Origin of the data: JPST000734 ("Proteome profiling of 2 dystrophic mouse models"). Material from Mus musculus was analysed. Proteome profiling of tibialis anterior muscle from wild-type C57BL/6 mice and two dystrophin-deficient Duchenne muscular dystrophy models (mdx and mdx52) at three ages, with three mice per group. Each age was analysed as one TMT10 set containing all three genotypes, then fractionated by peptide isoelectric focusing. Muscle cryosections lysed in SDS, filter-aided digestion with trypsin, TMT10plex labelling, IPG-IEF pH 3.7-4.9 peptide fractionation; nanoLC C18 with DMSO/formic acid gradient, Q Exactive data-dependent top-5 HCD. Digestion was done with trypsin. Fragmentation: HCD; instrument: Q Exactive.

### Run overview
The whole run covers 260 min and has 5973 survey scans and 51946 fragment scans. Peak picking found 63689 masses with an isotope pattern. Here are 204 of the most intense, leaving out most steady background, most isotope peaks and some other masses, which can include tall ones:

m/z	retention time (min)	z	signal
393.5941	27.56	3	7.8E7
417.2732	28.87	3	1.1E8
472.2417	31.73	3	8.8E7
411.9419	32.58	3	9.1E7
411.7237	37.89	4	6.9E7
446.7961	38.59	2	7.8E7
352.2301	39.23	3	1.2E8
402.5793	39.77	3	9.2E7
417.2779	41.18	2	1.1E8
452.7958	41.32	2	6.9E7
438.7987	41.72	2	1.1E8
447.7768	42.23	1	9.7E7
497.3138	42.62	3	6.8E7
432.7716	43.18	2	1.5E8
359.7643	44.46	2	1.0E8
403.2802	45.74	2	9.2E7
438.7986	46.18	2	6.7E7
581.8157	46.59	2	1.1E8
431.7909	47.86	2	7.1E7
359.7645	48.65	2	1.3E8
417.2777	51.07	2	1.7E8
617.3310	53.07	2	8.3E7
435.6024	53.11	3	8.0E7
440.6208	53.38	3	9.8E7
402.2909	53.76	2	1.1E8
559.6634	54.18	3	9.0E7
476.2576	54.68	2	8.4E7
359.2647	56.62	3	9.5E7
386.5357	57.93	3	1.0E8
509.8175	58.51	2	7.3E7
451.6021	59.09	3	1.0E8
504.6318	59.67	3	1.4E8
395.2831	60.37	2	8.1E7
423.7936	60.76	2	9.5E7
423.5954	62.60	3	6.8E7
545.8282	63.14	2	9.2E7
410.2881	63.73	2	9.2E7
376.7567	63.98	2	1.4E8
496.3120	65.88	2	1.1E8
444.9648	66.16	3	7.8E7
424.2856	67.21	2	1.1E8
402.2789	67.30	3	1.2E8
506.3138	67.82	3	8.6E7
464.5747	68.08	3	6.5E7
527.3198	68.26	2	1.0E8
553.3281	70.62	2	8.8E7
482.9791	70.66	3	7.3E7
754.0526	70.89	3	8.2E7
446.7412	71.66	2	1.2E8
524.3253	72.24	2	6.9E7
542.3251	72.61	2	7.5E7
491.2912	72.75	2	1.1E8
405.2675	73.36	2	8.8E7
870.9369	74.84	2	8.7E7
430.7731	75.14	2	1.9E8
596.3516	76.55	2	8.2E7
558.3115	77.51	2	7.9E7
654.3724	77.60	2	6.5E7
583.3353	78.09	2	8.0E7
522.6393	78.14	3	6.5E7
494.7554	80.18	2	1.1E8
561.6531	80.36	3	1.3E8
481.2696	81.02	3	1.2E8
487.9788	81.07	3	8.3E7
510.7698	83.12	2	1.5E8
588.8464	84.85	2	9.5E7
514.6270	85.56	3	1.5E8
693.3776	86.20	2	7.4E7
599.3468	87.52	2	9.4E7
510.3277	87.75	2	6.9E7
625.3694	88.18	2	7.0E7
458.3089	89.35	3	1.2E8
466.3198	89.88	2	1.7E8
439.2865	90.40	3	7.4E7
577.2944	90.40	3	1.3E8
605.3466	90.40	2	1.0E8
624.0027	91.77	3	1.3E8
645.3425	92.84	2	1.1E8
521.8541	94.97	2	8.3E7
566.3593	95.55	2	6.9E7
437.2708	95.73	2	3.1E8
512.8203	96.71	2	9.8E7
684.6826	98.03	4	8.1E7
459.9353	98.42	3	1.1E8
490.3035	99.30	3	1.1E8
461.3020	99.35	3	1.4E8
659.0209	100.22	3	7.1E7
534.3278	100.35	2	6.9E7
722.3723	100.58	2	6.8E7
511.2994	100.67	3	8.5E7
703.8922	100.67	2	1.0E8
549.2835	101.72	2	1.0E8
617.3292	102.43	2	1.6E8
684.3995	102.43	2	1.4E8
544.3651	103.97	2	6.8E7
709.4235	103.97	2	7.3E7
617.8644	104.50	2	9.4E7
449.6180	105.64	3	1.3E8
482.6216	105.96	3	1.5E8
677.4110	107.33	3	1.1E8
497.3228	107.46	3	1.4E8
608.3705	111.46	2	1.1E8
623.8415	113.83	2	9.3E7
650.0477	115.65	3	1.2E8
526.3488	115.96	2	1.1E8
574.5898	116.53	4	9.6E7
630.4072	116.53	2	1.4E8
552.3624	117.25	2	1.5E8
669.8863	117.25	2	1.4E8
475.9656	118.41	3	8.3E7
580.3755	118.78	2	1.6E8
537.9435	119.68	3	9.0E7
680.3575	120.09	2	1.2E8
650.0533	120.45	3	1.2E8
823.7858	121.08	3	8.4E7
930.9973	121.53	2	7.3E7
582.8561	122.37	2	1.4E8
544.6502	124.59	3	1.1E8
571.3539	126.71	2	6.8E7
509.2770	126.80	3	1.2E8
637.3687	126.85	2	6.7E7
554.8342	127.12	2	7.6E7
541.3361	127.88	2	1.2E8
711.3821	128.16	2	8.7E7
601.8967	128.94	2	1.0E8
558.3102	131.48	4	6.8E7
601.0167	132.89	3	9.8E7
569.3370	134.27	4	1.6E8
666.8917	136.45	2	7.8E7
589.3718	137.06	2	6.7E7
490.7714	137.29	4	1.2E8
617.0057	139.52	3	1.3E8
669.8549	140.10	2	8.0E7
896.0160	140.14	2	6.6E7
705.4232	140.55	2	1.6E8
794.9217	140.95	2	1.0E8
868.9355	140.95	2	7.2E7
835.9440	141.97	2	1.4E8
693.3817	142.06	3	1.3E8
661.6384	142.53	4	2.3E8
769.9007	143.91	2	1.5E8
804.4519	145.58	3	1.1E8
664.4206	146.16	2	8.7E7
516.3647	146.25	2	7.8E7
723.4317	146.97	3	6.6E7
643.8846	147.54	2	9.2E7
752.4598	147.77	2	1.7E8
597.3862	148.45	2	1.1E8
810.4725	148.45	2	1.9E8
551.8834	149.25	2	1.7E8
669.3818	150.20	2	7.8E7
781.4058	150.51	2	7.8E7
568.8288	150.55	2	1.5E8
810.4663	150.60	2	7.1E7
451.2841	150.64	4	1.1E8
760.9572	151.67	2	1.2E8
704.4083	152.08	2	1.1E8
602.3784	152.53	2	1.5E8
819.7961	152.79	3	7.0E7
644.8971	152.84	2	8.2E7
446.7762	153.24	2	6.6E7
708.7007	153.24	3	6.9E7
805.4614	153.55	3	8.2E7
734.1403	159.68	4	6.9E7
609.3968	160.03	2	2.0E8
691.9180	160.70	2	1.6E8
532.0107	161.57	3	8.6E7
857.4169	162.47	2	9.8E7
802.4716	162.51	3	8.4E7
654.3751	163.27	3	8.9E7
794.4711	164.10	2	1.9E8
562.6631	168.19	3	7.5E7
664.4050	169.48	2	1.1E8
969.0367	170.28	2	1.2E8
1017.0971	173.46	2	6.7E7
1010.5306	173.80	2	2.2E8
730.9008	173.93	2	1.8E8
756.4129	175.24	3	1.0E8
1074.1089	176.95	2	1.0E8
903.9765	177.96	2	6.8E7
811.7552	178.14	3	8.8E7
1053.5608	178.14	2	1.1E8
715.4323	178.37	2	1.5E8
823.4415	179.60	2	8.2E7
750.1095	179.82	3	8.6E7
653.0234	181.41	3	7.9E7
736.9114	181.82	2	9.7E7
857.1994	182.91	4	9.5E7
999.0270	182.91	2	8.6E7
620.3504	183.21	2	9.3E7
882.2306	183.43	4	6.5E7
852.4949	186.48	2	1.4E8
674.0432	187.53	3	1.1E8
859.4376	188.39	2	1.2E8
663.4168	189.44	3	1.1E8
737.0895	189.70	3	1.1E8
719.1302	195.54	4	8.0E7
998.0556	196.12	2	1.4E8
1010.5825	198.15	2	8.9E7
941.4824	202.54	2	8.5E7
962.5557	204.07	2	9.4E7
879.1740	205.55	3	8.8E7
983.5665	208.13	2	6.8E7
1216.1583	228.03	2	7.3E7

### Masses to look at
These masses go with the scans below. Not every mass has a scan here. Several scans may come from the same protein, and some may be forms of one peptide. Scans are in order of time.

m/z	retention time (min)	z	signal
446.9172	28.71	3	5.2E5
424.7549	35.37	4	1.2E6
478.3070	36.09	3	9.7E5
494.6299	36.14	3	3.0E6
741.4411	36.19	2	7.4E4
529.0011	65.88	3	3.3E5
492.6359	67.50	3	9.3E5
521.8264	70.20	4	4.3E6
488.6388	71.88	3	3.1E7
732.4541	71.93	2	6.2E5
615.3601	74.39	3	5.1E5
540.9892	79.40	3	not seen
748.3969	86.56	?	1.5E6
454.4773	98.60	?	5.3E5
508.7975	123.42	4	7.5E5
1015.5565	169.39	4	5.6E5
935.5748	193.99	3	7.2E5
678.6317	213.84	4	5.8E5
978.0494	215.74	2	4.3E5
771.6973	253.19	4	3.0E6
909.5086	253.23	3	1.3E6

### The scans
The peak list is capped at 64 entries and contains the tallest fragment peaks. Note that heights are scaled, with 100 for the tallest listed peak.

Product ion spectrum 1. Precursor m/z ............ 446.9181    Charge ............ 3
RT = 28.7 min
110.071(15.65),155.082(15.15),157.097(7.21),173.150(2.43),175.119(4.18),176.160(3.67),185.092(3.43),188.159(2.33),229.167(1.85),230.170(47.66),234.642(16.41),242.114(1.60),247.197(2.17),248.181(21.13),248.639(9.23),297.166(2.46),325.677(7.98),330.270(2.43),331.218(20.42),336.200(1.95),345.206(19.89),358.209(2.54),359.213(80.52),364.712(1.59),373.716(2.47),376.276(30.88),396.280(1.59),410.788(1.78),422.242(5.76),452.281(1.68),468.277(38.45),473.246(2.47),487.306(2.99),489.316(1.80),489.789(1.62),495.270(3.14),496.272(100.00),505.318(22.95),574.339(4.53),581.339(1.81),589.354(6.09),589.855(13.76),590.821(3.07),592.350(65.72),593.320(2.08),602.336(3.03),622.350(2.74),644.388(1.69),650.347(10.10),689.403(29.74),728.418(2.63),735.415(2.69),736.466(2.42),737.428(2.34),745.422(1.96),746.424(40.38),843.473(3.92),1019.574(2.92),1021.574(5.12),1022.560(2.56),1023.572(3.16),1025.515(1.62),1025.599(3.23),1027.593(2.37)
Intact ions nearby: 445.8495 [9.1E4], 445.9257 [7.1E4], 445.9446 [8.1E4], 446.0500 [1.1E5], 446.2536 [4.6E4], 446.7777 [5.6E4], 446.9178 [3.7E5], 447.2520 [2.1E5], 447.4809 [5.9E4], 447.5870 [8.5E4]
Ranking:
  (+229.16)-EHPGPSEK(+229.16) [0.99]
Protein: Triadin (Trdn, E9Q9K5)
Assignments: y1+ 376.276, y2+ 505.318, y3+ 592.350, y4+ 689.403, y4++ 345.206, y5+ 746.424, y5++ 373.716, y6+ 843.473, y6++ 422.242, b1+ 359.213, b2+ 496.272, b2++ 248.639, b3+ 593.320, b3++ 297.166, b4+ 650.347, b4++ 325.677, y2-H2O+ 487.306, y3-H2O+ 574.339, y4-H2O++ 336.200, y5-H2O+ 728.418, y5-H2O++ 364.712, a1+ 331.218, a2+ 468.277, a4+ 622.350, int(PG) 155.082, int(PS-CO) 157.097, int(PS) 185.092, int(GPS) 242.114, Imm-H 110.071, whole tag 230.170

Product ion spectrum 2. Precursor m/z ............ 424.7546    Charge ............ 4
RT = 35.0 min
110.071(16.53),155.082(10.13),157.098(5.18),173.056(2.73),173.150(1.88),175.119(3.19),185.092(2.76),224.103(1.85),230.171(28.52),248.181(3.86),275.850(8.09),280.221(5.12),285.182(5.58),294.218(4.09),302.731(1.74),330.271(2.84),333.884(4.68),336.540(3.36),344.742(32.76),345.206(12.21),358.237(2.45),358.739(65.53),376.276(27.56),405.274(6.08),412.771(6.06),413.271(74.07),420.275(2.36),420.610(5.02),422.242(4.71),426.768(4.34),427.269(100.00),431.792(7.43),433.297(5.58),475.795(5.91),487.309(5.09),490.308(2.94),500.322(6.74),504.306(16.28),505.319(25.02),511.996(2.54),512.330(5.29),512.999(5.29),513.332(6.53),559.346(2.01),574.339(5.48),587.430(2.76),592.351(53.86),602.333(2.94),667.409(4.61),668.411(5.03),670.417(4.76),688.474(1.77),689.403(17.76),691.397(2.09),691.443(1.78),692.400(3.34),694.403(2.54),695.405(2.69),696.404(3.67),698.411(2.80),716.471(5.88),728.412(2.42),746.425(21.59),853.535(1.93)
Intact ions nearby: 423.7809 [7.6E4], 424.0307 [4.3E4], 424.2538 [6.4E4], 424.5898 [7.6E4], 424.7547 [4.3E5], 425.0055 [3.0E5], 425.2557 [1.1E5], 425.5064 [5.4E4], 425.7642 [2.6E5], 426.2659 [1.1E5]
Relative to scan 1, this peptide measures about 357.26 Da heavier. Shared peaks include scan 1's y1+, y2+, y3+, y4+, y4++, y5+ and y6++. Moved by the same mass, divided by the ion's charge: that scan's b1+ to 716.471 (b2+ here), b2+ to 853.535 (b3+ here), b2++ to 427.269 (b3++ here), b3++ to 475.795 (b4++ here), b4++ to 504.306 (b5++ here).
Ranking:
  (+229.16)-K(+229.16)EHPGPSEK(+229.16) [0.99]
Protein: Triadin (Trdn, E9Q9K5)
Assignments: y1+ 376.276, y2+ 505.319, y3+ 592.351, y4+ 689.403, y4++ 345.206, y5+ 746.425, y6++ 422.242, b1+ 587.430, b1++ 294.218, b2+ 716.471, b2++ 358.739, b3+ 853.535, b3++ 427.269, b3+++ 285.182, b4++ 475.795, b5++ 504.306, b5+++ 336.540, y2-H2O+ 487.309, y3-H2O+ 574.339, y5-H2O+ 728.412, a2+ 688.474, int(PG) 155.082, int(PS-CO) 157.098, int(PS) 185.092, Imm-H 110.071, whole tag 230.171

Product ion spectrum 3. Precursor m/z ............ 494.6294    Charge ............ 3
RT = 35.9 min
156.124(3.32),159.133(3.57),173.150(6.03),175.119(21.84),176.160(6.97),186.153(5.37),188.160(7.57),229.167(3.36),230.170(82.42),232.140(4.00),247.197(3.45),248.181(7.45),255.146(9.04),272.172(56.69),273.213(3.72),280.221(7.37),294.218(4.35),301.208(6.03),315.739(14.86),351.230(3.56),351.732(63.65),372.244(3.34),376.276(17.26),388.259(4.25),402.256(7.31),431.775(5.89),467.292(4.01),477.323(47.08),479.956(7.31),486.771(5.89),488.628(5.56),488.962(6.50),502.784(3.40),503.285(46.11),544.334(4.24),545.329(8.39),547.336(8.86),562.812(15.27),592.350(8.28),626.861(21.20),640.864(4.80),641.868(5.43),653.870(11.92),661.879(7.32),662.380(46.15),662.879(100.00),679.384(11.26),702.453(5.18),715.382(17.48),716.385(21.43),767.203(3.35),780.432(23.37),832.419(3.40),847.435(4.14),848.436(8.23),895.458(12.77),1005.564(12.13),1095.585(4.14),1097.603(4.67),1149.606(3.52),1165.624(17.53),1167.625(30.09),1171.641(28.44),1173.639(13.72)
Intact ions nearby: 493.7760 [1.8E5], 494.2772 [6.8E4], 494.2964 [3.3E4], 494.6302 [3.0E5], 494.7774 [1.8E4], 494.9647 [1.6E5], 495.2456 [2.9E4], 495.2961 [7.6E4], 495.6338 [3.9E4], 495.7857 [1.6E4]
Ranking:
  (+229.16)-K(+229.16)DTSDTK(+229.16) [0.99]
Protein: Triadin (Trdn, E9Q9K5)
Assignments: y1+ 376.276, y2+ 477.323, y3+ 592.350, y4+ 679.384, y5+ 780.432, y6+ 895.458, b1++ 294.218, b2+ 702.453, b2++ 351.732, b3++ 402.256, b5+ 1005.564, b5++ 503.285, prec-H2O+++ 488.628, whole tag 230.170, prec-H2O+++ 13C 488.962

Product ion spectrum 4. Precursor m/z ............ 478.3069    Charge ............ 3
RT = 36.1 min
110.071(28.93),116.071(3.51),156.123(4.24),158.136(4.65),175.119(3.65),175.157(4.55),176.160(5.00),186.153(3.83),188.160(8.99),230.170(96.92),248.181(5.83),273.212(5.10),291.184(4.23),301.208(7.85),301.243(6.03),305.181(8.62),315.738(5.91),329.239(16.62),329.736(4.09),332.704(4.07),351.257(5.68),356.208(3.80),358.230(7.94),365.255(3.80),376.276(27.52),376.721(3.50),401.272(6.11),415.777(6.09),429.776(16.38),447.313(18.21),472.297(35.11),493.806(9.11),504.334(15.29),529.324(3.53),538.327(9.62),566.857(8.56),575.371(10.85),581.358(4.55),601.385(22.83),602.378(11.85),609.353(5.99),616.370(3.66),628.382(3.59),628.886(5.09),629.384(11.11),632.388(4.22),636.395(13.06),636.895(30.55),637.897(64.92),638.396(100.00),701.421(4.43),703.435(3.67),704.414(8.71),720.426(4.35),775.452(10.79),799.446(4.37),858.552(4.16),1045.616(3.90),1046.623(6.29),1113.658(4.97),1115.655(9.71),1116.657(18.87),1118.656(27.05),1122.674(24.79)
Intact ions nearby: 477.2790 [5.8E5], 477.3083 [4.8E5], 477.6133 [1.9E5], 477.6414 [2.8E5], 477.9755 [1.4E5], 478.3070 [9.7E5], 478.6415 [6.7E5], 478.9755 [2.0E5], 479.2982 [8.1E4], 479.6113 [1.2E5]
Ranking:
  (+229.16)-AK(+229.16)AEQAK(+229.16) [0.99]
Protein: Triadin (Trdn, E9Q9K5)
Assignments: y1+ 376.276, y2+ 447.313, y3+ 575.371, y4+ 704.414, y5+ 775.452, y6++ 566.857, b1+ 301.208, b2++ 329.736, b3++ 365.255, b4+ 858.552, b4++ 429.776, b5++ 493.806, b6++ 529.324, a1+ 273.212, whole tag 230.170

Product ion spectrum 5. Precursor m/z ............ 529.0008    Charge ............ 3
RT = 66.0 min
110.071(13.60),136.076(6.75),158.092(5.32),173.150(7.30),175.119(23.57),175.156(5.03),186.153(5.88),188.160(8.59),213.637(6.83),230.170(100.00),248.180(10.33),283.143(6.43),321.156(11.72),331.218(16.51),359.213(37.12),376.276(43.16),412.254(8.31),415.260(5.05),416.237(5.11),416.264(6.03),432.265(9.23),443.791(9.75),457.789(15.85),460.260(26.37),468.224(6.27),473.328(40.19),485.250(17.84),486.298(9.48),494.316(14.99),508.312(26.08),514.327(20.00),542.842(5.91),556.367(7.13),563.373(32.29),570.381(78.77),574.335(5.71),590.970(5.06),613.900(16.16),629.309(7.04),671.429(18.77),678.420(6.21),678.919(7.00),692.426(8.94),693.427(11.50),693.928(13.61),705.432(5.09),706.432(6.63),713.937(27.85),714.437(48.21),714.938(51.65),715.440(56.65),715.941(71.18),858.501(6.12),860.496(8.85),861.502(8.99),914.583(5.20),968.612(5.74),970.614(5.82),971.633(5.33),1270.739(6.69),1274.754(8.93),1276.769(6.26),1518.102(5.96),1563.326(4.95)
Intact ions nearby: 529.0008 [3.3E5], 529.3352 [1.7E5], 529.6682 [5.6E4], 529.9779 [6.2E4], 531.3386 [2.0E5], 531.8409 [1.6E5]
Ranking:
  (+229.16)-ETPK(+229.16)TPPK(+229.16) [0.99]
Protein: Triadin (Trdn, E9Q9K5)
Assignments: y1+ 376.276, y2+ 473.328, y3+ 570.381, y4+ 671.429, y6++ 563.373, y7++ 613.900, b1+ 359.213, b2+ 460.260, b4++ 457.789, b5++ 508.312, a1+ 331.218, a2+ 432.265, int(TPK(+229.16)) 556.367, whole tag 230.170

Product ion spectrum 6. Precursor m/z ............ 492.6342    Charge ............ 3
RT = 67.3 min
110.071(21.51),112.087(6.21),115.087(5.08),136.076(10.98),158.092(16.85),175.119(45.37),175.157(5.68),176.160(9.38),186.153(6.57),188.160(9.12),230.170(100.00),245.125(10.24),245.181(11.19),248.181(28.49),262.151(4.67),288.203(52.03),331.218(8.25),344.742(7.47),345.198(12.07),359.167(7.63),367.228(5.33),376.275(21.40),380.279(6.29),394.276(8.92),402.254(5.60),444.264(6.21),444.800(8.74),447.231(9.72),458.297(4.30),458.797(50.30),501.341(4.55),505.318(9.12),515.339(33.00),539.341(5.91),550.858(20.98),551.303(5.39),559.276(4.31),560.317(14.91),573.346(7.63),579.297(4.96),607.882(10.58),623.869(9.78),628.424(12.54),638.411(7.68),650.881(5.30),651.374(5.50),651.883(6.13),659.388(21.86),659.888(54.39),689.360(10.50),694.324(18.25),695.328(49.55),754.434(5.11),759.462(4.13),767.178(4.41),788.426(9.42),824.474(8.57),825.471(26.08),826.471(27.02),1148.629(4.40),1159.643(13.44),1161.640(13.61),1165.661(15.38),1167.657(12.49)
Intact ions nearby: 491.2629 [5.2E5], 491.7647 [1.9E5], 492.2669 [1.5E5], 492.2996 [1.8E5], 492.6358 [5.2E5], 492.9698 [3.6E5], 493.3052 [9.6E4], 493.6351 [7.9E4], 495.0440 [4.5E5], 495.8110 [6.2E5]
Ranking:
  (+229.16)-TK(+229.16)VEIANSR [0.99]
Protein: Junctophilin-1 (Jph1, Q9ET80)
Assignments: y1+ 175.119, y2+ 262.151, y4+ 447.231, y5+ 560.317, y6+ 689.360, y7+ 788.426, y8++ 573.346, b1+ 331.218, b2++ 344.742, b3++ 394.276, b4++ 458.797, b5++ 515.339, b6++ 550.858, b7++ 607.882, y1-NH3+ 158.092, y2-NH3+ 245.125, y3-NH3+ 359.167, Imm-R-NH3 112.087, whole tag 230.170

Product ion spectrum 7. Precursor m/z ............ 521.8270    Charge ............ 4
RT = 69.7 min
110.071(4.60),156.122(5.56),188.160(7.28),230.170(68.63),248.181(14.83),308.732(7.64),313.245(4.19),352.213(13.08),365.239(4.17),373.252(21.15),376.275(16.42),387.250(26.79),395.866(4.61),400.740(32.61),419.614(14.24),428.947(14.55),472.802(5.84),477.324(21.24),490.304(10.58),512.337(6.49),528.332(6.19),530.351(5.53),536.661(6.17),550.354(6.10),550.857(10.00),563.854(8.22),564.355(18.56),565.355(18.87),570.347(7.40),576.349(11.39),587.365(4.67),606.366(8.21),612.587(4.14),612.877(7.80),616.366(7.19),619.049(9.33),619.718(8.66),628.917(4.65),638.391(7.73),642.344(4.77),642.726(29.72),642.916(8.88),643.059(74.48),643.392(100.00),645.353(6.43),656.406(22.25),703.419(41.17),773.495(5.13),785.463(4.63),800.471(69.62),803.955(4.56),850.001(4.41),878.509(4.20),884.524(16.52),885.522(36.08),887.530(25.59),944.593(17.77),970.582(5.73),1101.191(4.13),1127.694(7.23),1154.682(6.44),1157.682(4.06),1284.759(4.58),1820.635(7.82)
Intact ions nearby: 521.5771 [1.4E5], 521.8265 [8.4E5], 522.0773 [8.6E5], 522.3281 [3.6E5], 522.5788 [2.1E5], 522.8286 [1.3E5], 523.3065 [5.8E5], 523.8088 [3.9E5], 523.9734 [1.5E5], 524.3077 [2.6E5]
Ranking:
  (+229.16)-GK(+229.16)EPGK(+229.16)PPETK(+229.16) [0.99]
Protein: Triadin (Trdn, E9Q9K5)
Assignments: y1+ 376.275, y2+ 477.324, y3+ 606.366, y4+ 703.419, y4++ 352.213, y5+ 800.471, y5++ 400.740, y8++ 656.406, b3+ 773.495, b3++ 387.250, b6++ 642.916, b6+++ 428.947, b9+++ 536.661, b10+++ 570.347, int(PGK(+229.16)) 512.337, whole tag 230.170

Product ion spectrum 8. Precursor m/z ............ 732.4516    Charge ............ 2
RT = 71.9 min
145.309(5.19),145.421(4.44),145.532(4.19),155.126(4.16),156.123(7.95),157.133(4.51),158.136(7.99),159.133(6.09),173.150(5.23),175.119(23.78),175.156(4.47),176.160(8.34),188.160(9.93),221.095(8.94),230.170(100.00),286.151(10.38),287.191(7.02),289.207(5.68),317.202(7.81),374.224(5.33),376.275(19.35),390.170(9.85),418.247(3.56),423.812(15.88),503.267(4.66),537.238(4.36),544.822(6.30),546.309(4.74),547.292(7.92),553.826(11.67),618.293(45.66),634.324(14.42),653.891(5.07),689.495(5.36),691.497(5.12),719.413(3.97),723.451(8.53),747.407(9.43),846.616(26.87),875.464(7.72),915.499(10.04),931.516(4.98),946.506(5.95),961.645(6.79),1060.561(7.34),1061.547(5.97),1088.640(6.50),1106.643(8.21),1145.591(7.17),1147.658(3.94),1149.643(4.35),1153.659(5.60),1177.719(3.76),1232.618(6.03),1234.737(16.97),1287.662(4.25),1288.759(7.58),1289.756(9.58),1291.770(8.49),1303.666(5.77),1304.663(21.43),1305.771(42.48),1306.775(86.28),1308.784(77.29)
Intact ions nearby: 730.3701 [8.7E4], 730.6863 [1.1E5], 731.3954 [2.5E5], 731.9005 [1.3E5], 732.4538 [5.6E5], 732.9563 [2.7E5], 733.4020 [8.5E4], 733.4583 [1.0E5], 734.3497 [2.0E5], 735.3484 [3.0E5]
Ranking:
  (+229.16)-GSEDLK(+229.16)K(+229.16) [0.99]
Protein: Myoglobin (Mb, P04247)
Assignments: y1+ 376.275, y3+ 846.616, y4+ 961.645, y6+ 1177.719, b1+ 287.191, b2+ 374.224, b3+ 503.267, b4+ 618.293, b6+ 1088.640, b6++ 544.822, prec-H2O++ 723.451, whole tag 230.170

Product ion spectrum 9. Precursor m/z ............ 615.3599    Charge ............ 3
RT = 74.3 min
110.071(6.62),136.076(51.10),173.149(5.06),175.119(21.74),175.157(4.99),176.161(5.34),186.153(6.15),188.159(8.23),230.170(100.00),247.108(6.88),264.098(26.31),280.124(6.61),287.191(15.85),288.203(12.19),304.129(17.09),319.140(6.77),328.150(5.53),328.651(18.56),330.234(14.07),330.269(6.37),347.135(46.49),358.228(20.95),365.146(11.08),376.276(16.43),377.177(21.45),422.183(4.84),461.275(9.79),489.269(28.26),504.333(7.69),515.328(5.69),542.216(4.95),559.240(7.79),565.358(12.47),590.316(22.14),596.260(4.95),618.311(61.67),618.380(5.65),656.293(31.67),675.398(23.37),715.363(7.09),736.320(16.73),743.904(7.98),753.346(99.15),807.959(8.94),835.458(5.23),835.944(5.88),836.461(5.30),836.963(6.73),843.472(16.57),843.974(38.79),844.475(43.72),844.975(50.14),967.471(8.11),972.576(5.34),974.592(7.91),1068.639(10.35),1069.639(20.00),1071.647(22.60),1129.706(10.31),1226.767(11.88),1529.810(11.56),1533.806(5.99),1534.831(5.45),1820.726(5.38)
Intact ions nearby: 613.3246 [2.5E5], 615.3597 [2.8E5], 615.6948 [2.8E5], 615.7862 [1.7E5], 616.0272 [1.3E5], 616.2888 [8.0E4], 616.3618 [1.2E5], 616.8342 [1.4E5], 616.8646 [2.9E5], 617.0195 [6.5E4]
Ranking:
  (+229.16)-GAMEPPK(+229.16)GNQK(+229.16) [0.99]
Protein: Myomesin-1 (Myom1, Q62234)
Assignments: y1+ 376.276, y2+ 504.333, y3+ 618.380, y4+ 675.398, y6+ 1129.706, y6++ 565.358, y7+ 1226.767, b1+ 287.191, b2+ 358.228, b3+ 489.269, b4+ 618.311, b5+ 715.363, a2+ 330.234, a3+ 461.275, a4+ 590.316, whole tag 230.170

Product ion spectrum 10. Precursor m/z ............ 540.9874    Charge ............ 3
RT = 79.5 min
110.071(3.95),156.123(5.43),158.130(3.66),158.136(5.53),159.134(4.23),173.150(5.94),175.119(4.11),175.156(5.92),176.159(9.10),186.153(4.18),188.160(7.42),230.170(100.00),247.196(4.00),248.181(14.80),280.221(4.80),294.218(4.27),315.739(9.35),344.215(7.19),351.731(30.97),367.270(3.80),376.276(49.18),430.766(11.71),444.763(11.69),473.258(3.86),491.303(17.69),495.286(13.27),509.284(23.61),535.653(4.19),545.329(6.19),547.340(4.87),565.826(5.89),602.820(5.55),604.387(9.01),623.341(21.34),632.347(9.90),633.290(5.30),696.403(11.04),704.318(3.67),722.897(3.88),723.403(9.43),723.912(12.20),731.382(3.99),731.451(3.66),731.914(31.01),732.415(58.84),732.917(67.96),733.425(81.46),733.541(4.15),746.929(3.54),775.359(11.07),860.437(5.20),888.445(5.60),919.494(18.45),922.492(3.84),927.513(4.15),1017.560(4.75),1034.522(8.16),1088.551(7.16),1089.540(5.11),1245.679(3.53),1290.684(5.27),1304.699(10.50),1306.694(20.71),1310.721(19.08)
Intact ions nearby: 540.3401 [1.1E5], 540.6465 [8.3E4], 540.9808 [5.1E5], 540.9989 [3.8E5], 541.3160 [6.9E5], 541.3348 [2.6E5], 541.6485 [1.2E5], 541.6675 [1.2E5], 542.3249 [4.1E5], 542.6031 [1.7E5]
Ranking:
  (+229.16)-NELFQRLDK(+229.16) [0.90]
  (+229.16)-K(+229.16)DGEEIDK(+229.16) [0.05]
Protein: Hydroxyacyl-coenzyme A dehydrogenase, mitochondrial (Hadh, Q61425)
Assignments, taking the likeliest candidate: y1+ 376.276, y2+ 491.303, y3+ 604.387, b1+ 344.215, b2+ 473.258, b4+ 733.425, b6+ 1017.560, b6++ 509.284, b7++ 565.826, b8+ 1245.679, b8++ 623.341, whole tag 230.170

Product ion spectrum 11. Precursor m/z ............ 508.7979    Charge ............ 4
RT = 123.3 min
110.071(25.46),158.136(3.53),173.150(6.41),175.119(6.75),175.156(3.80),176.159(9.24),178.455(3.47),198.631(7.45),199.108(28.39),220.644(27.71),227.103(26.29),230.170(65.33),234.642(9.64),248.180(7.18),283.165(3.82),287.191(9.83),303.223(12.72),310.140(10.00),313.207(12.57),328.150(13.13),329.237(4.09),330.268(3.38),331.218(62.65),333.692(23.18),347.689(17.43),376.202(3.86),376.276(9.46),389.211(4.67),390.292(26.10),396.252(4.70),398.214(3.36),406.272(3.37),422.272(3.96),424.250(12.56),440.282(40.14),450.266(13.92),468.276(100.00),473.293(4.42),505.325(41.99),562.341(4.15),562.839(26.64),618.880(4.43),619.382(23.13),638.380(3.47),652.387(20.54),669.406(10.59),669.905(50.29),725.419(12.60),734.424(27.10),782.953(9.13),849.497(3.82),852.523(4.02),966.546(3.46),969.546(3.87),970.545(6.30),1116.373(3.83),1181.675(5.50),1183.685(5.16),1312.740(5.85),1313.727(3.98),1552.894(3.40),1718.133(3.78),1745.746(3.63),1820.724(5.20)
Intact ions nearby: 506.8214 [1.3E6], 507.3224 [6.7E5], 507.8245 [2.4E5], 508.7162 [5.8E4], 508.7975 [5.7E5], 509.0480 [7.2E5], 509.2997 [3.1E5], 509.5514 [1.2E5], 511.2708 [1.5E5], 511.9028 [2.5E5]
Ranking: unknown

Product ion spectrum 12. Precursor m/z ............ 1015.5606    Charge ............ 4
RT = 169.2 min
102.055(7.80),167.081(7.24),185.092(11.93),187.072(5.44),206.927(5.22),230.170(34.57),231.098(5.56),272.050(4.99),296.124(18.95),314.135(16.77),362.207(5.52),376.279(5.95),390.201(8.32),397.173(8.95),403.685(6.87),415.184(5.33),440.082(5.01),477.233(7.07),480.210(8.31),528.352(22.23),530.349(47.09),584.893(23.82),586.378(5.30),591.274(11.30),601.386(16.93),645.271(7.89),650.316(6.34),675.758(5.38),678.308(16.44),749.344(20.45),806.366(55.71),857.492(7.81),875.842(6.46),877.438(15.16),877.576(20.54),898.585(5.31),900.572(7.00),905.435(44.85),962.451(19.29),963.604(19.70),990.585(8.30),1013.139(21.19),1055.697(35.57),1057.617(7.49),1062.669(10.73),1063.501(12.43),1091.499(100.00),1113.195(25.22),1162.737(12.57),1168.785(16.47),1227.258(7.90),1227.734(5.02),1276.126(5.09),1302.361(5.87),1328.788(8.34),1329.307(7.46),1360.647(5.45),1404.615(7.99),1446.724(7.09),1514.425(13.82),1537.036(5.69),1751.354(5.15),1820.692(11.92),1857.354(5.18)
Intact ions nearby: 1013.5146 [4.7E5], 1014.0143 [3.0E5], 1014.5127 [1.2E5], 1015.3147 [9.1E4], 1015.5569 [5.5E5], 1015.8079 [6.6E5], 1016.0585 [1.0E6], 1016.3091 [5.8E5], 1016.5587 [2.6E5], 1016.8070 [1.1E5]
Ranking:
  (+229.16)-C(+57.02)SNSAGVGEPSETTEVTVVGDK(+229.16)LDIPK(+229.16)APGK(+229.16) [0.99]
Protein: Myomesin-1 (Myom1, Q62234)
Assignments: y1+ 376.279, y3+ 530.349, y4+ 601.386, y6+ 1055.697, y6++ 528.352, y7+ 1168.785, y7++ 584.893, y10++ 877.576, y12++ 963.604, y13++ 1013.139, y13+++ 675.758, y14++ 1062.669, y15++ 1113.195, y16++ 1162.737, y17++ 1227.258, b1+ 390.201, b2+ 477.233, b3+ 591.274, b4+ 678.308, b5+ 749.344, b6+ 806.366, b7+ 905.435, b8+ 962.451, b9+ 1091.499, b12+ 1404.615, a1+ 362.207, a4+ 650.316, a7+ 877.438, a9+ 1063.501, int(PS-H2O) 167.081, int(PS) 185.092, int(GE) 187.072, int(ET) 231.098, int(EPS-H2O) 296.124, int(EPS) 314.135, int(PSET) 415.184, int(DK(+229.16)L) 586.378, int(PSETTE) 645.271, Imm-E 102.055, whole tag 230.170

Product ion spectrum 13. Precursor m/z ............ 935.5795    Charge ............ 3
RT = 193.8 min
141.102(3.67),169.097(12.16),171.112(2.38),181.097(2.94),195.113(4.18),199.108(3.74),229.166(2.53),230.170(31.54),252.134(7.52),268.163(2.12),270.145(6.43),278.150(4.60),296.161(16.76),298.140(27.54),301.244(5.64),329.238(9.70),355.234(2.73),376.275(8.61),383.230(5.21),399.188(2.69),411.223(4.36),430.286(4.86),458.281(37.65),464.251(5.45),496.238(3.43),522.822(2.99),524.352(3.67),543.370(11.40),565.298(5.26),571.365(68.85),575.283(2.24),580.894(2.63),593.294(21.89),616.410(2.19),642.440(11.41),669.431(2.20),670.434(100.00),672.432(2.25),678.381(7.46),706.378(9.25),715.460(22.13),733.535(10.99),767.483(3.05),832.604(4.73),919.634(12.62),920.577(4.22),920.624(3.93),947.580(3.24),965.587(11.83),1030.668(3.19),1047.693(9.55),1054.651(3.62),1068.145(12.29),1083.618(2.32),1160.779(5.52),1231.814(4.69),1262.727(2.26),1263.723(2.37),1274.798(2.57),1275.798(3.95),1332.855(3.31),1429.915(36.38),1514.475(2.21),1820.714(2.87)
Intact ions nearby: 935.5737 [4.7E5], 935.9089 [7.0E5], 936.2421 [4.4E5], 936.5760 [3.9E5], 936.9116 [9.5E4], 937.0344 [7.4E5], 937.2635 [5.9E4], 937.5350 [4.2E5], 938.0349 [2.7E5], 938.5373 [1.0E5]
Ranking:
  (+229.16)-VELVPPTPAEIPTAIQSVK(+229.16)K(+229.16) [0.99]
Protein: ATP synthase F(0) complex subunit g, mitochondrial (Atp5mg, Q9CPQ8)
Assignments: y1+ 376.275, y2+ 733.535, y3+ 832.604, y4+ 919.634, y5+ 1047.693, y5++ 524.352, y6+ 1160.779, y6++ 580.894, y7+ 1231.814, y7++ 616.410, y8+ 1332.855, y9+ 1429.915, y9++ 715.460, y13++ 920.577, y16++ 1068.145, b1+ 329.238, b2+ 458.281, b3+ 571.365, b4+ 670.434, b5+ 767.483, b7+ 965.587, b10+ 1262.727, y5-NH3+ 1030.668, b7-H2O+ 947.580, a1+ 301.244, a2+ 430.286, a3+ 543.370, a4+ 642.440, int(PA-CO) 141.102, int(PA) 169.097, int(PT-CO) 171.112, int(PT-H2O) 181.097, int(PP) 195.113, int(PT) 199.108, int(TPA-H2O) 252.134, int(TPA) 270.145, int(PPT-H2O) 278.150, int(PPT) 296.161, int(PAE) 298.140, int(IPTA) 383.230, int(TPAE) 399.188, int(PAEI) 411.223, int(PPTPA) 464.251, int(PTPAE) 496.238, int(PPTPAE) 593.294, int(QSVK(+229.16)) 672.432, whole tag 230.170, y4+ 13C 920.624, b10+ 13C 1263.723

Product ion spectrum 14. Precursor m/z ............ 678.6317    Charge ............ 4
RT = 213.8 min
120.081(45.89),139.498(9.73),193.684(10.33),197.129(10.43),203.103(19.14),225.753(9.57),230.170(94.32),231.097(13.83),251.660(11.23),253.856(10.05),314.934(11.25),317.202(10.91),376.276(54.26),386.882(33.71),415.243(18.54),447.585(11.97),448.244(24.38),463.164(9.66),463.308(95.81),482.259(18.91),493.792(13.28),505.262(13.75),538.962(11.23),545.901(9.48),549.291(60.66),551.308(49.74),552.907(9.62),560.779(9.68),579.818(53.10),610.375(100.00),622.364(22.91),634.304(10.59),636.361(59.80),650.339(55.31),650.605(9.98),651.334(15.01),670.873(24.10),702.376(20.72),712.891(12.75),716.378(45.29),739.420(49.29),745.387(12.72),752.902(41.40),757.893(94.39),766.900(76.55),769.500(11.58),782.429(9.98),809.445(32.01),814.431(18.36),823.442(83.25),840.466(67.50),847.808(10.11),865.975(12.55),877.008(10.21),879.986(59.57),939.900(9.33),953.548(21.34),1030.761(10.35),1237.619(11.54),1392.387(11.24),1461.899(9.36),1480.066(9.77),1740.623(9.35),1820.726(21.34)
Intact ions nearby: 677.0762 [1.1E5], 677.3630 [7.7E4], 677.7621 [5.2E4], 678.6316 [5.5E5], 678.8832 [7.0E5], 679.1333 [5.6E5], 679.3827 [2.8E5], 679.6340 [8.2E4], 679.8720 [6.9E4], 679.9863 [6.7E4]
Ranking:
  (+229.16)-HDFK(+229.16)DGIC(+57.02)TLLITEFSK(+229.16) [0.99]
Protein: Myomesin-1 (Myom1, Q62234)
Assignments: y1+ 376.276, y2+ 463.308, y3+ 610.375, y4+ 739.420, y5+ 840.466, y6+ 953.548, y16+++ 782.429, b2+ 482.259, b4++ 493.792, b5++ 551.308, b6++ 579.818, b6+++ 386.882, b7++ 636.361, b8++ 716.378, b9++ 766.900, b10++ 823.442, b11++ 879.986, b9-H2O++ 757.893, b10-H2O++ 814.431, int(TE-CO) 203.103, int(TE) 231.097, Imm-F 120.081, whole tag 230.170

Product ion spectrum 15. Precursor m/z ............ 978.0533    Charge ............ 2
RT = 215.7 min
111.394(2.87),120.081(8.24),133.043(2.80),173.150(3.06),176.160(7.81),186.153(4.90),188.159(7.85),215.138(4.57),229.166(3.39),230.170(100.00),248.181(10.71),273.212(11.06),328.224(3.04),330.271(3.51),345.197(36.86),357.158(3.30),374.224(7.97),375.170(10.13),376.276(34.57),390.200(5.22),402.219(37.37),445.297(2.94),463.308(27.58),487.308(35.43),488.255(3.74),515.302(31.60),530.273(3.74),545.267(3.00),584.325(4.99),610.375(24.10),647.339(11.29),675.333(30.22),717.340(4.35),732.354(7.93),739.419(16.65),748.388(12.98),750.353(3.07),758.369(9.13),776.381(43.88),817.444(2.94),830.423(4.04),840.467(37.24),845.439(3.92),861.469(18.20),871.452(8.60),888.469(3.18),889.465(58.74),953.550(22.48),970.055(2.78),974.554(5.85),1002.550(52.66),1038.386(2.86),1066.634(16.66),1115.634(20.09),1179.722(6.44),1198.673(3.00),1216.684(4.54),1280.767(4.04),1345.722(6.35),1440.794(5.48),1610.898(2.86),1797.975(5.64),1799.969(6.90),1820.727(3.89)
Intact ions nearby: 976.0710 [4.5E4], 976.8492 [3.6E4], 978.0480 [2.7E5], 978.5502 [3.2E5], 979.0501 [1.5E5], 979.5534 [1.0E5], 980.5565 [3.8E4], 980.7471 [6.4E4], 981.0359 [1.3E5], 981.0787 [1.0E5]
Compared with scan 14, this peptide measures about 756.41 Da lighter. The peaks in common include that scan's y1+, y2+, y3+, y4+, y5+ and y6+.
Ranking:
  (+229.16)-DGIC(+57.02)TLLITEFSK(+229.16) [0.99]
Protein: Myomesin-1 (Myom1, Q62234)
Assignments: y1+ 376.276, y2+ 463.308, y3+ 610.375, y4+ 739.419, y5+ 840.467, y6+ 953.550, y7+ 1066.634, y8+ 1179.722, y9+ 1280.767, y10+ 1440.794, y12+ 1610.898, b1+ 345.197, b2+ 402.219, b3+ 515.302, b4+ 675.333, b5+ 776.381, b6+ 889.465, b7+ 1002.550, b8+ 1115.634, b9+ 1216.684, b10+ 1345.722, y2-H2O+ 445.297, b5-H2O+ 758.369, b6-H2O+ 871.452, b9-H2O+ 1198.673, a2+ 374.224, a3+ 487.308, a4+ 647.339, a5+ 748.388, a6+ 861.469, a7+ 974.554, int(TL) 215.138, int(TLL) 328.224, int(IC(+57.02)T-H2O) 357.158, int(IC(+57.02)T) 375.170, int(IC(+57.02)TL) 488.255, Imm-F 120.081, Imm-C(cam) 133.043, whole tag 230.170

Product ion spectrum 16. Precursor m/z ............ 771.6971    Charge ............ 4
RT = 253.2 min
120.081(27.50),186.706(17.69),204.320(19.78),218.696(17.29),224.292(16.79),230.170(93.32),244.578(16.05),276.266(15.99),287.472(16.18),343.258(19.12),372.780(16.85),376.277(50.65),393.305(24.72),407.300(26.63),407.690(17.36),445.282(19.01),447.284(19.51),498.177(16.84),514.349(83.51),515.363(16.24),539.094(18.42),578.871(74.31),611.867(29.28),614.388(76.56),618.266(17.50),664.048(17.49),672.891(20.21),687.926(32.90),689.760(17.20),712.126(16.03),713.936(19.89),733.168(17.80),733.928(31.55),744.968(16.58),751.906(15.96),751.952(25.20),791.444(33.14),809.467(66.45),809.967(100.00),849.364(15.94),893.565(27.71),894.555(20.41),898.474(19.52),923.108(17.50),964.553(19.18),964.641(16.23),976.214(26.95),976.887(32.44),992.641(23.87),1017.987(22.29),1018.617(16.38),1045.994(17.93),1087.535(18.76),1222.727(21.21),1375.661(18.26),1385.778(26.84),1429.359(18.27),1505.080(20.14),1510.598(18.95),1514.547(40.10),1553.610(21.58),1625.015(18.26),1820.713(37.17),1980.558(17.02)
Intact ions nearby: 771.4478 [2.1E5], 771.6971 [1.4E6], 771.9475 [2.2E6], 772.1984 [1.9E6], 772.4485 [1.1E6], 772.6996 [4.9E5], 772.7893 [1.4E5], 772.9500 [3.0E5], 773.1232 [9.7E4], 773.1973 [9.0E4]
Ranking:
  (+229.16)-LK(+229.16)LVDEAFQDLMTEVC(+57.02)K(+229.16)K(+229.16) [0.99]
Protein: Myomesin-1 (Myom1, Q62234)
Assignments: y1+ 376.277, y3+ 893.565, y3++ 447.284, y4+ 992.641, y6+ 1222.727, y6++ 611.867, y8++ 733.928, y9++ 791.444, b1+ 343.258, b3++ 407.300, b5++ 514.349, b6++ 578.871, b7++ 614.388, b8++ 687.926, b9++ 751.952, b10++ 809.467, Imm-F 120.081, whole tag 230.170, b10++ 13C 809.967, y3+ 13C 894.555

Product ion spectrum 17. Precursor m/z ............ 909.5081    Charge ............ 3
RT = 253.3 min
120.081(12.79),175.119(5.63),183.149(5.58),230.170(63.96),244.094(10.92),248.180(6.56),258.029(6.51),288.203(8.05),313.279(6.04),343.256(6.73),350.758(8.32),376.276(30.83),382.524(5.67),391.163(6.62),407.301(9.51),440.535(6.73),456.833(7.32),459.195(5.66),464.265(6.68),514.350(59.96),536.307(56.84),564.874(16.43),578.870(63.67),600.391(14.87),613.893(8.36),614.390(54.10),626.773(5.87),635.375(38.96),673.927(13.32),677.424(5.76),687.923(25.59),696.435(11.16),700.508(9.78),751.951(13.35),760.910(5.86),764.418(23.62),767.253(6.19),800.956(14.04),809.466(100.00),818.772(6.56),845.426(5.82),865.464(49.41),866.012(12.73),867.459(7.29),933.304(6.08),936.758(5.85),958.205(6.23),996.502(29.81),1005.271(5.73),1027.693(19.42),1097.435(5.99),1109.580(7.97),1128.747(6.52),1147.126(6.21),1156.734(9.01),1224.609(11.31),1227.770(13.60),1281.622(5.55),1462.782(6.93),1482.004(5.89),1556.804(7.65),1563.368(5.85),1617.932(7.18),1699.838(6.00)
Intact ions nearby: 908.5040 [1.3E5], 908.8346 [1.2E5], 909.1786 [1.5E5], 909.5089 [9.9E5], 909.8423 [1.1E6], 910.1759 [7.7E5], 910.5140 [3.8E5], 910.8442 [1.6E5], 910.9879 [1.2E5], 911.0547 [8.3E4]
Relative to scan 16, the neutral mass is about 357.26 Da lighter. Shared peaks include that scan's b3++, b5++, b6++, b7++, b8++, b9++, b10++ and y1+. Moved by the same mass: that scan's y3+ to 536.307 (y2+ here), y4+ to 635.375 (y3+ here), y6+ to 865.464 (y5+ here).
Ranking:
  (+229.16)-LK(+229.16)LVDEAFQDLMTEVC(+57.02)K(+229.16) [0.99]
Protein: Myomesin-1 (Myom1, Q62234)
Assignments: y1+ 376.276, y2+ 536.307, y3+ 635.375, y4+ 764.418, y5+ 865.464, y6+ 996.502, y7+ 1109.580, y8+ 1224.609, y12+ 1699.838, b1+ 343.256, b2+ 700.508, b2++ 350.758, b3++ 407.301, b4++ 456.833, b5+ 1027.693, b5++ 514.350, b6+ 1156.734, b6++ 578.870, b7+ 1227.770, b7++ 614.390, b8++ 687.923, b9++ 751.951, b10+ 1617.932, b10++ 809.466, b11++ 866.012, b10-NH3++ 800.956, a6+ 1128.747, int(QD) 244.094, int(FQD) 391.163, Imm-F 120.081, whole tag 230.170

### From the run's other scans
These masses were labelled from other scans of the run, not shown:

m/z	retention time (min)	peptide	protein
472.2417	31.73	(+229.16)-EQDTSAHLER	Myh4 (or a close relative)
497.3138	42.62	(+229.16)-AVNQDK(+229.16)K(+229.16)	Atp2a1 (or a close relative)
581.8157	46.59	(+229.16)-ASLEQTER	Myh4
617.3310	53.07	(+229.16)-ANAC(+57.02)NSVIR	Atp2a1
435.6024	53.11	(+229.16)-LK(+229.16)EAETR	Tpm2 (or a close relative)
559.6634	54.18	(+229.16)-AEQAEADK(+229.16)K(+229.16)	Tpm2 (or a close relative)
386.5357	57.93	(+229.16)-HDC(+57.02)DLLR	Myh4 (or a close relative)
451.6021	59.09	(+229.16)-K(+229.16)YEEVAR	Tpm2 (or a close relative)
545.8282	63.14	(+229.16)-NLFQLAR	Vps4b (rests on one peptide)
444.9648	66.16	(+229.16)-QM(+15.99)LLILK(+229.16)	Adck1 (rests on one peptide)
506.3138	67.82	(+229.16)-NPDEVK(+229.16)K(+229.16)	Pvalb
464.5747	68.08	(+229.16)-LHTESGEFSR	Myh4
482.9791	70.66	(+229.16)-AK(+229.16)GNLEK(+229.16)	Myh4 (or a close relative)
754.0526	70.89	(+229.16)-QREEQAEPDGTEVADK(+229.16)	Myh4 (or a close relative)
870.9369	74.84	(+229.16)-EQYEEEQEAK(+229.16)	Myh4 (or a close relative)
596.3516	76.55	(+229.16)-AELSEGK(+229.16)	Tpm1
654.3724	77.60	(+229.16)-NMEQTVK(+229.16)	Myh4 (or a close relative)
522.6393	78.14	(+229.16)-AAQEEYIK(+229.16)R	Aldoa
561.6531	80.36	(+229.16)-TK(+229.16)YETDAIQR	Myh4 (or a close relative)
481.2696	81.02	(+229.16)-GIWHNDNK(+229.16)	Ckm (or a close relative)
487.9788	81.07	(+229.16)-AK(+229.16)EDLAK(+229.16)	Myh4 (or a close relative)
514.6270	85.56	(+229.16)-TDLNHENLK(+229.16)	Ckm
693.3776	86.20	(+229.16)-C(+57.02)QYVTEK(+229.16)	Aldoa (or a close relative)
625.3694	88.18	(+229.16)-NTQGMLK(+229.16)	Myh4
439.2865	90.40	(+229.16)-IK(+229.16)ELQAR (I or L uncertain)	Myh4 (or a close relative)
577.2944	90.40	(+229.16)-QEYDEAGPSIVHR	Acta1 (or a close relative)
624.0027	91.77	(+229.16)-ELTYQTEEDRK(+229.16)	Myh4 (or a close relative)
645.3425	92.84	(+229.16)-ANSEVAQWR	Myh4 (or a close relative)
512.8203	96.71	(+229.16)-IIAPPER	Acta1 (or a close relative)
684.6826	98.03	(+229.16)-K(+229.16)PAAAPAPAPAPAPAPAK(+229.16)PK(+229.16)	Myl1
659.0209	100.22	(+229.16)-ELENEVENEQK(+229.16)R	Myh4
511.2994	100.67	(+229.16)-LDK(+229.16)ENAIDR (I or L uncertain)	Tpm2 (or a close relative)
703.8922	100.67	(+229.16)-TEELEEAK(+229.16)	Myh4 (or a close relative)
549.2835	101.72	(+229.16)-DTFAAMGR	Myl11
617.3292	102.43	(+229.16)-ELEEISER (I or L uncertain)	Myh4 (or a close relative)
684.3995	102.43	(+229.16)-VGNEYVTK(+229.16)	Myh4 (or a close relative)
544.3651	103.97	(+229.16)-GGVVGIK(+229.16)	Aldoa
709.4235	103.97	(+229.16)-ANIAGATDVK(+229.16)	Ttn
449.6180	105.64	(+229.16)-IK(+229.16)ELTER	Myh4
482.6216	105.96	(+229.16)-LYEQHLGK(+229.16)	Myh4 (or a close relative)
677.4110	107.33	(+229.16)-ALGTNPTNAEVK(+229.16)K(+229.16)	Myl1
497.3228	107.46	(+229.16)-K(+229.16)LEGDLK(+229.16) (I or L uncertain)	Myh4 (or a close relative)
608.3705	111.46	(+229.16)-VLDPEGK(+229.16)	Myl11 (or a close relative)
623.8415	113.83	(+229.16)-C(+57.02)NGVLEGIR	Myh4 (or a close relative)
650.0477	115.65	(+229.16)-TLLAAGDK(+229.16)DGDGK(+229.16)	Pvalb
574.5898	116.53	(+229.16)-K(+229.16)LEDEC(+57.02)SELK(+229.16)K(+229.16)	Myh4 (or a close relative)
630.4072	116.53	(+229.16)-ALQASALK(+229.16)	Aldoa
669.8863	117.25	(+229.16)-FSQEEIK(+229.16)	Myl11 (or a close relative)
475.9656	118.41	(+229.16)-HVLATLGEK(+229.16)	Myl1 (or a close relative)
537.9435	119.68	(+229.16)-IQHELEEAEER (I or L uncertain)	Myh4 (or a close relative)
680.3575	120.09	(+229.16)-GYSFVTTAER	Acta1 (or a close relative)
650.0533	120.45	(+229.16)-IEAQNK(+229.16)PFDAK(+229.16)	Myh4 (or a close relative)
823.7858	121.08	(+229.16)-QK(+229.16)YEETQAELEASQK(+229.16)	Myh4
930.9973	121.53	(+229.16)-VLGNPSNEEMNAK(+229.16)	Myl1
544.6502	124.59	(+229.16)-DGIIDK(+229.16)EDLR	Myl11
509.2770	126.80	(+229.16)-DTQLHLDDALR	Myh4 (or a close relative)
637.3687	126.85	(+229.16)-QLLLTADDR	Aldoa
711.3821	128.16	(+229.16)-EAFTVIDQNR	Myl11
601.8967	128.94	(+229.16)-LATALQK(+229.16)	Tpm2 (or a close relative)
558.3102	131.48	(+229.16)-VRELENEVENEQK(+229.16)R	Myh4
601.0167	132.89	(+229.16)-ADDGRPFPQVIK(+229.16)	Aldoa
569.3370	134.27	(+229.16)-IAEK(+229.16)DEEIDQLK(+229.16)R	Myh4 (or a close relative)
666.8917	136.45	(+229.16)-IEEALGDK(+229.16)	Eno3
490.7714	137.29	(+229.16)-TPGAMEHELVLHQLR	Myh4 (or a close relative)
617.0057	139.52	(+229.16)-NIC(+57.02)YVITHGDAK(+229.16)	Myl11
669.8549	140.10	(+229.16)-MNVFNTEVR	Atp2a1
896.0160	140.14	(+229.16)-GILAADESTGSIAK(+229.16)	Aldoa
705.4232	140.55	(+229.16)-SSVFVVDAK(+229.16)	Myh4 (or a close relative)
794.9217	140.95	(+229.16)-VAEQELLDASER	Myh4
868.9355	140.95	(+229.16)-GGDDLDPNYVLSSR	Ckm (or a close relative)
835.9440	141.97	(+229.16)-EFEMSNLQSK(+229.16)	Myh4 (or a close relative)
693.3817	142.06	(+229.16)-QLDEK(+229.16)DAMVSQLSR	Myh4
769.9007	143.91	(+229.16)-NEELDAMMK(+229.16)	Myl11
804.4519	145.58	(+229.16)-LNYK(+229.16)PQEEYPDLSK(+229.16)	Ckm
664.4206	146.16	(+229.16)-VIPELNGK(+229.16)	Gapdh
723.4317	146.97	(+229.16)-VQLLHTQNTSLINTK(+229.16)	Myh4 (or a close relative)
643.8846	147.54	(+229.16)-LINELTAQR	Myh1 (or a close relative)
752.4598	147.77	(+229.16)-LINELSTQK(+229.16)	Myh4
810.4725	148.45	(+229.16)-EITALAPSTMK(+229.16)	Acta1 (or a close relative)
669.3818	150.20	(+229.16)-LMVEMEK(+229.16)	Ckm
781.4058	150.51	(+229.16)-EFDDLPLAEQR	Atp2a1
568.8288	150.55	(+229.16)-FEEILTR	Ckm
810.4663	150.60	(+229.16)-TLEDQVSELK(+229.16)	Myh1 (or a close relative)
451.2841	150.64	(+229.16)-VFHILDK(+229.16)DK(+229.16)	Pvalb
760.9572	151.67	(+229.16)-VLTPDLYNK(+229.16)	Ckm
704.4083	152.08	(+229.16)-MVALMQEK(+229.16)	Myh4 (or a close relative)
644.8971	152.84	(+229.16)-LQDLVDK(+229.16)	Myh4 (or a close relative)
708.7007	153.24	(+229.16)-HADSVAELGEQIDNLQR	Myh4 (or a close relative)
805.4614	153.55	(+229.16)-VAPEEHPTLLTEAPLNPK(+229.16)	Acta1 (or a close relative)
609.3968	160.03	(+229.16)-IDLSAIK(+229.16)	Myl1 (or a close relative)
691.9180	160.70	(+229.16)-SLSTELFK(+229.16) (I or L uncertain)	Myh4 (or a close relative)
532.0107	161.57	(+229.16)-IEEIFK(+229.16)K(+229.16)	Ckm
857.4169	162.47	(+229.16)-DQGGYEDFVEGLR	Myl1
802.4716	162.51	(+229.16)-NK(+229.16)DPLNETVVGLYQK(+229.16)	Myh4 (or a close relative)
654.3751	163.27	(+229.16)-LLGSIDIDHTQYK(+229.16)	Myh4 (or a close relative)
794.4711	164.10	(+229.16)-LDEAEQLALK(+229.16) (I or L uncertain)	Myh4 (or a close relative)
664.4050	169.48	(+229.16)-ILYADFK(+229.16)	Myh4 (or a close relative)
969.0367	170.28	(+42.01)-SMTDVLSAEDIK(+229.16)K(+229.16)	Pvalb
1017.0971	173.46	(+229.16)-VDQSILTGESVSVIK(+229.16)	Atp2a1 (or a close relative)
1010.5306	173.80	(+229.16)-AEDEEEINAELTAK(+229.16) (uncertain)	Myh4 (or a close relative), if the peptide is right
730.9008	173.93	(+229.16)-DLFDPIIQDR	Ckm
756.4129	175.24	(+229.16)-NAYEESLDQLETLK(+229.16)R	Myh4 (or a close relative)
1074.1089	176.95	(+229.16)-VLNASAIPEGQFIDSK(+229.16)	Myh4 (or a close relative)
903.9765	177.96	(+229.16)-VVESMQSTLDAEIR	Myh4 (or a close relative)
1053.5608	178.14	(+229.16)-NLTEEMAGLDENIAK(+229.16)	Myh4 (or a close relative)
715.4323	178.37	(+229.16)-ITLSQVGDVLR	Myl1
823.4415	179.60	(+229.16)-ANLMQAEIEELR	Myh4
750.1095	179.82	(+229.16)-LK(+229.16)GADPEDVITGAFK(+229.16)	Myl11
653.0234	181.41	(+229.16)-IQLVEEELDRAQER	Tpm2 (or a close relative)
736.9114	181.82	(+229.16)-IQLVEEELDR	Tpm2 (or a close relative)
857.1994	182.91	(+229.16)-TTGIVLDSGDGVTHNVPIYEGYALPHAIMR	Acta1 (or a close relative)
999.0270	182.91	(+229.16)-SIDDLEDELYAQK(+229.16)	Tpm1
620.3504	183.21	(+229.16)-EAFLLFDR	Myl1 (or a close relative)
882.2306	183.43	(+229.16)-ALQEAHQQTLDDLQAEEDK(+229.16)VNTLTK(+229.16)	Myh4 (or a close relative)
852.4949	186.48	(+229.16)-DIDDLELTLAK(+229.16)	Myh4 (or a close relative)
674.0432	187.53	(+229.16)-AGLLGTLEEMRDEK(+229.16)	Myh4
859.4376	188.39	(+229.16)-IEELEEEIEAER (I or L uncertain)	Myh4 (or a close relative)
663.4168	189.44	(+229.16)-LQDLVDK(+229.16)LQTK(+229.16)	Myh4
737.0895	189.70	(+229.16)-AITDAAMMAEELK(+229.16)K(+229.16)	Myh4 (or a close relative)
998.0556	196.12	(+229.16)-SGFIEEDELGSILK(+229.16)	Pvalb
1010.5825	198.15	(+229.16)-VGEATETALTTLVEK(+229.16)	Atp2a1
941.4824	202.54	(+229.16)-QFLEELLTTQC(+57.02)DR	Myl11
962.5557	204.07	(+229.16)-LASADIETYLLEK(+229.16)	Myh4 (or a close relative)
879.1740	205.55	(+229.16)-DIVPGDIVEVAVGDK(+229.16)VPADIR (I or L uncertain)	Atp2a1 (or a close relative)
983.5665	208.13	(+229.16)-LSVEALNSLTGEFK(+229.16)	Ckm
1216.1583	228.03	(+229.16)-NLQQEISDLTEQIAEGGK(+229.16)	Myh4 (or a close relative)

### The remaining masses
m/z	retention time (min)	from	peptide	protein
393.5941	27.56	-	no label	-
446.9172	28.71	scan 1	(+229.16)-EHPGPSEK(+229.16)	Trdn
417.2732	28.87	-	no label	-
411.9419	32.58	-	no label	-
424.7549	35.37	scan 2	(+229.16)-K(+229.16)EHPGPSEK(+229.16)	Trdn
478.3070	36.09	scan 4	(+229.16)-AK(+229.16)AEQAK(+229.16)	Trdn
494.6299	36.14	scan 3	(+229.16)-K(+229.16)DTSDTK(+229.16)	Trdn
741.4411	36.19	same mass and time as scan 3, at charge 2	(+229.16)-K(+229.16)DTSDTK(+229.16)	Trdn
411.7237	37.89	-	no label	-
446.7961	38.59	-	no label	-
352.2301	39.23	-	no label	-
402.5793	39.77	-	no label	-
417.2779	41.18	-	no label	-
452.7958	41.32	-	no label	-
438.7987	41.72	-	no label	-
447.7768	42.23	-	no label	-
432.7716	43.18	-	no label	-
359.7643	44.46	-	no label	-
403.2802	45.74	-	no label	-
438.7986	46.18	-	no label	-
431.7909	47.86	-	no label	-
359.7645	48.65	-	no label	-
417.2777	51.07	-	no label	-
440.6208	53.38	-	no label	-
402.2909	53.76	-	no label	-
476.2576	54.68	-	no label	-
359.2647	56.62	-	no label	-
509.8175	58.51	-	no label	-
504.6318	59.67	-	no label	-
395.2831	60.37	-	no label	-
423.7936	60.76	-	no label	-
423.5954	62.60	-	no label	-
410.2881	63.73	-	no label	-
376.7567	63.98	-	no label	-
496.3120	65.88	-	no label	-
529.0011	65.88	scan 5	(+229.16)-ETPK(+229.16)TPPK(+229.16)	Trdn
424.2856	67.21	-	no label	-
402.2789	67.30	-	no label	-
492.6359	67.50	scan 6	(+229.16)-TK(+229.16)VEIANSR	Jph1
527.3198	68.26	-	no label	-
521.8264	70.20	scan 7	(+229.16)-GK(+229.16)EPGK(+229.16)PPETK(+229.16)	Trdn
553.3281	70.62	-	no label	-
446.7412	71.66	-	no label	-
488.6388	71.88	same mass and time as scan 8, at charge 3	(+229.16)-GSEDLK(+229.16)K(+229.16)	Mb
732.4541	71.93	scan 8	(+229.16)-GSEDLK(+229.16)K(+229.16)	Mb
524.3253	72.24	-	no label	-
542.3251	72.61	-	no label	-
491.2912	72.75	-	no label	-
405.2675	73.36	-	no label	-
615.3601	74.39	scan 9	(+229.16)-GAMEPPK(+229.16)GNQK(+229.16)	Myom1
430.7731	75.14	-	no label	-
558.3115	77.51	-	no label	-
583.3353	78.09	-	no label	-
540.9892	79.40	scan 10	(+229.16)-NELFQRLDK(+229.16)	Hadh
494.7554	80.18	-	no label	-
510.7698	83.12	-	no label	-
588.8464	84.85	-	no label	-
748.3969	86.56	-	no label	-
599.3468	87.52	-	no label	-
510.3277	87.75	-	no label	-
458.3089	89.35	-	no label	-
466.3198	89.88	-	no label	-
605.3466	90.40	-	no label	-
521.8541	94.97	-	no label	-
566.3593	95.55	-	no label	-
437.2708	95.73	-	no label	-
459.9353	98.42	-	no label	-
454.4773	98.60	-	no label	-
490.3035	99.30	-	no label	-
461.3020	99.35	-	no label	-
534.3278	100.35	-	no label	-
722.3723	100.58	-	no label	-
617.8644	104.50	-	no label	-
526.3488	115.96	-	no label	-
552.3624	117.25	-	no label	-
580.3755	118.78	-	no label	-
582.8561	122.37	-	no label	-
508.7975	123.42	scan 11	no label	-
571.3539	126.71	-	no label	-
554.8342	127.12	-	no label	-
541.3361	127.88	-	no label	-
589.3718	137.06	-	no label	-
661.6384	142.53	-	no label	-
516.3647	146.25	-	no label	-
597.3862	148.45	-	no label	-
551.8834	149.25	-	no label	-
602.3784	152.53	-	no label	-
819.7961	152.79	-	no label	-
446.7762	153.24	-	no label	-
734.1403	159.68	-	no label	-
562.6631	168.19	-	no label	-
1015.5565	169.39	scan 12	(+229.16)-C(+57.02)SNSAGVGEPSETTEVTVVGDK(+229.16)LDIPK(+229.16)APGK(+229.16)	Myom1
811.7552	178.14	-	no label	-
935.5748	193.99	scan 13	(+229.16)-VELVPPTPAEIPTAIQSVK(+229.16)K(+229.16)	Atp5mg
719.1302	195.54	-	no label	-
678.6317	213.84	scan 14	(+229.16)-HDFK(+229.16)DGIC(+57.02)TLLITEFSK(+229.16)	Myom1
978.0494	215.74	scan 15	(+229.16)-DGIC(+57.02)TLLITEFSK(+229.16)	Myom1
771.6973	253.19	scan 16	(+229.16)-LK(+229.16)LVDEAFQDLMTEVC(+57.02)K(+229.16)K(+229.16)	Myom1
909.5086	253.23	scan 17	(+229.16)-LK(+229.16)LVDEAFQDLMTEVC(+57.02)K(+229.16)	Myom1

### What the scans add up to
- Scans 1, 2, 3, 4, 5 and 7: 6 peptides of Triadin (Trdn, E9Q9K5). These scans cover residues 239-246, 319-325, 344-354, 406-414 and 418-424 of its 693 residues.
- Scans 9, 12, 14, 15, 16 and 17: 6 peptides of Myomesin-1 (Myom1, Q62234). These scans cover residues 694-724, 1386-1402, 1423-1440 and 1655-1665 of its 1667 residues.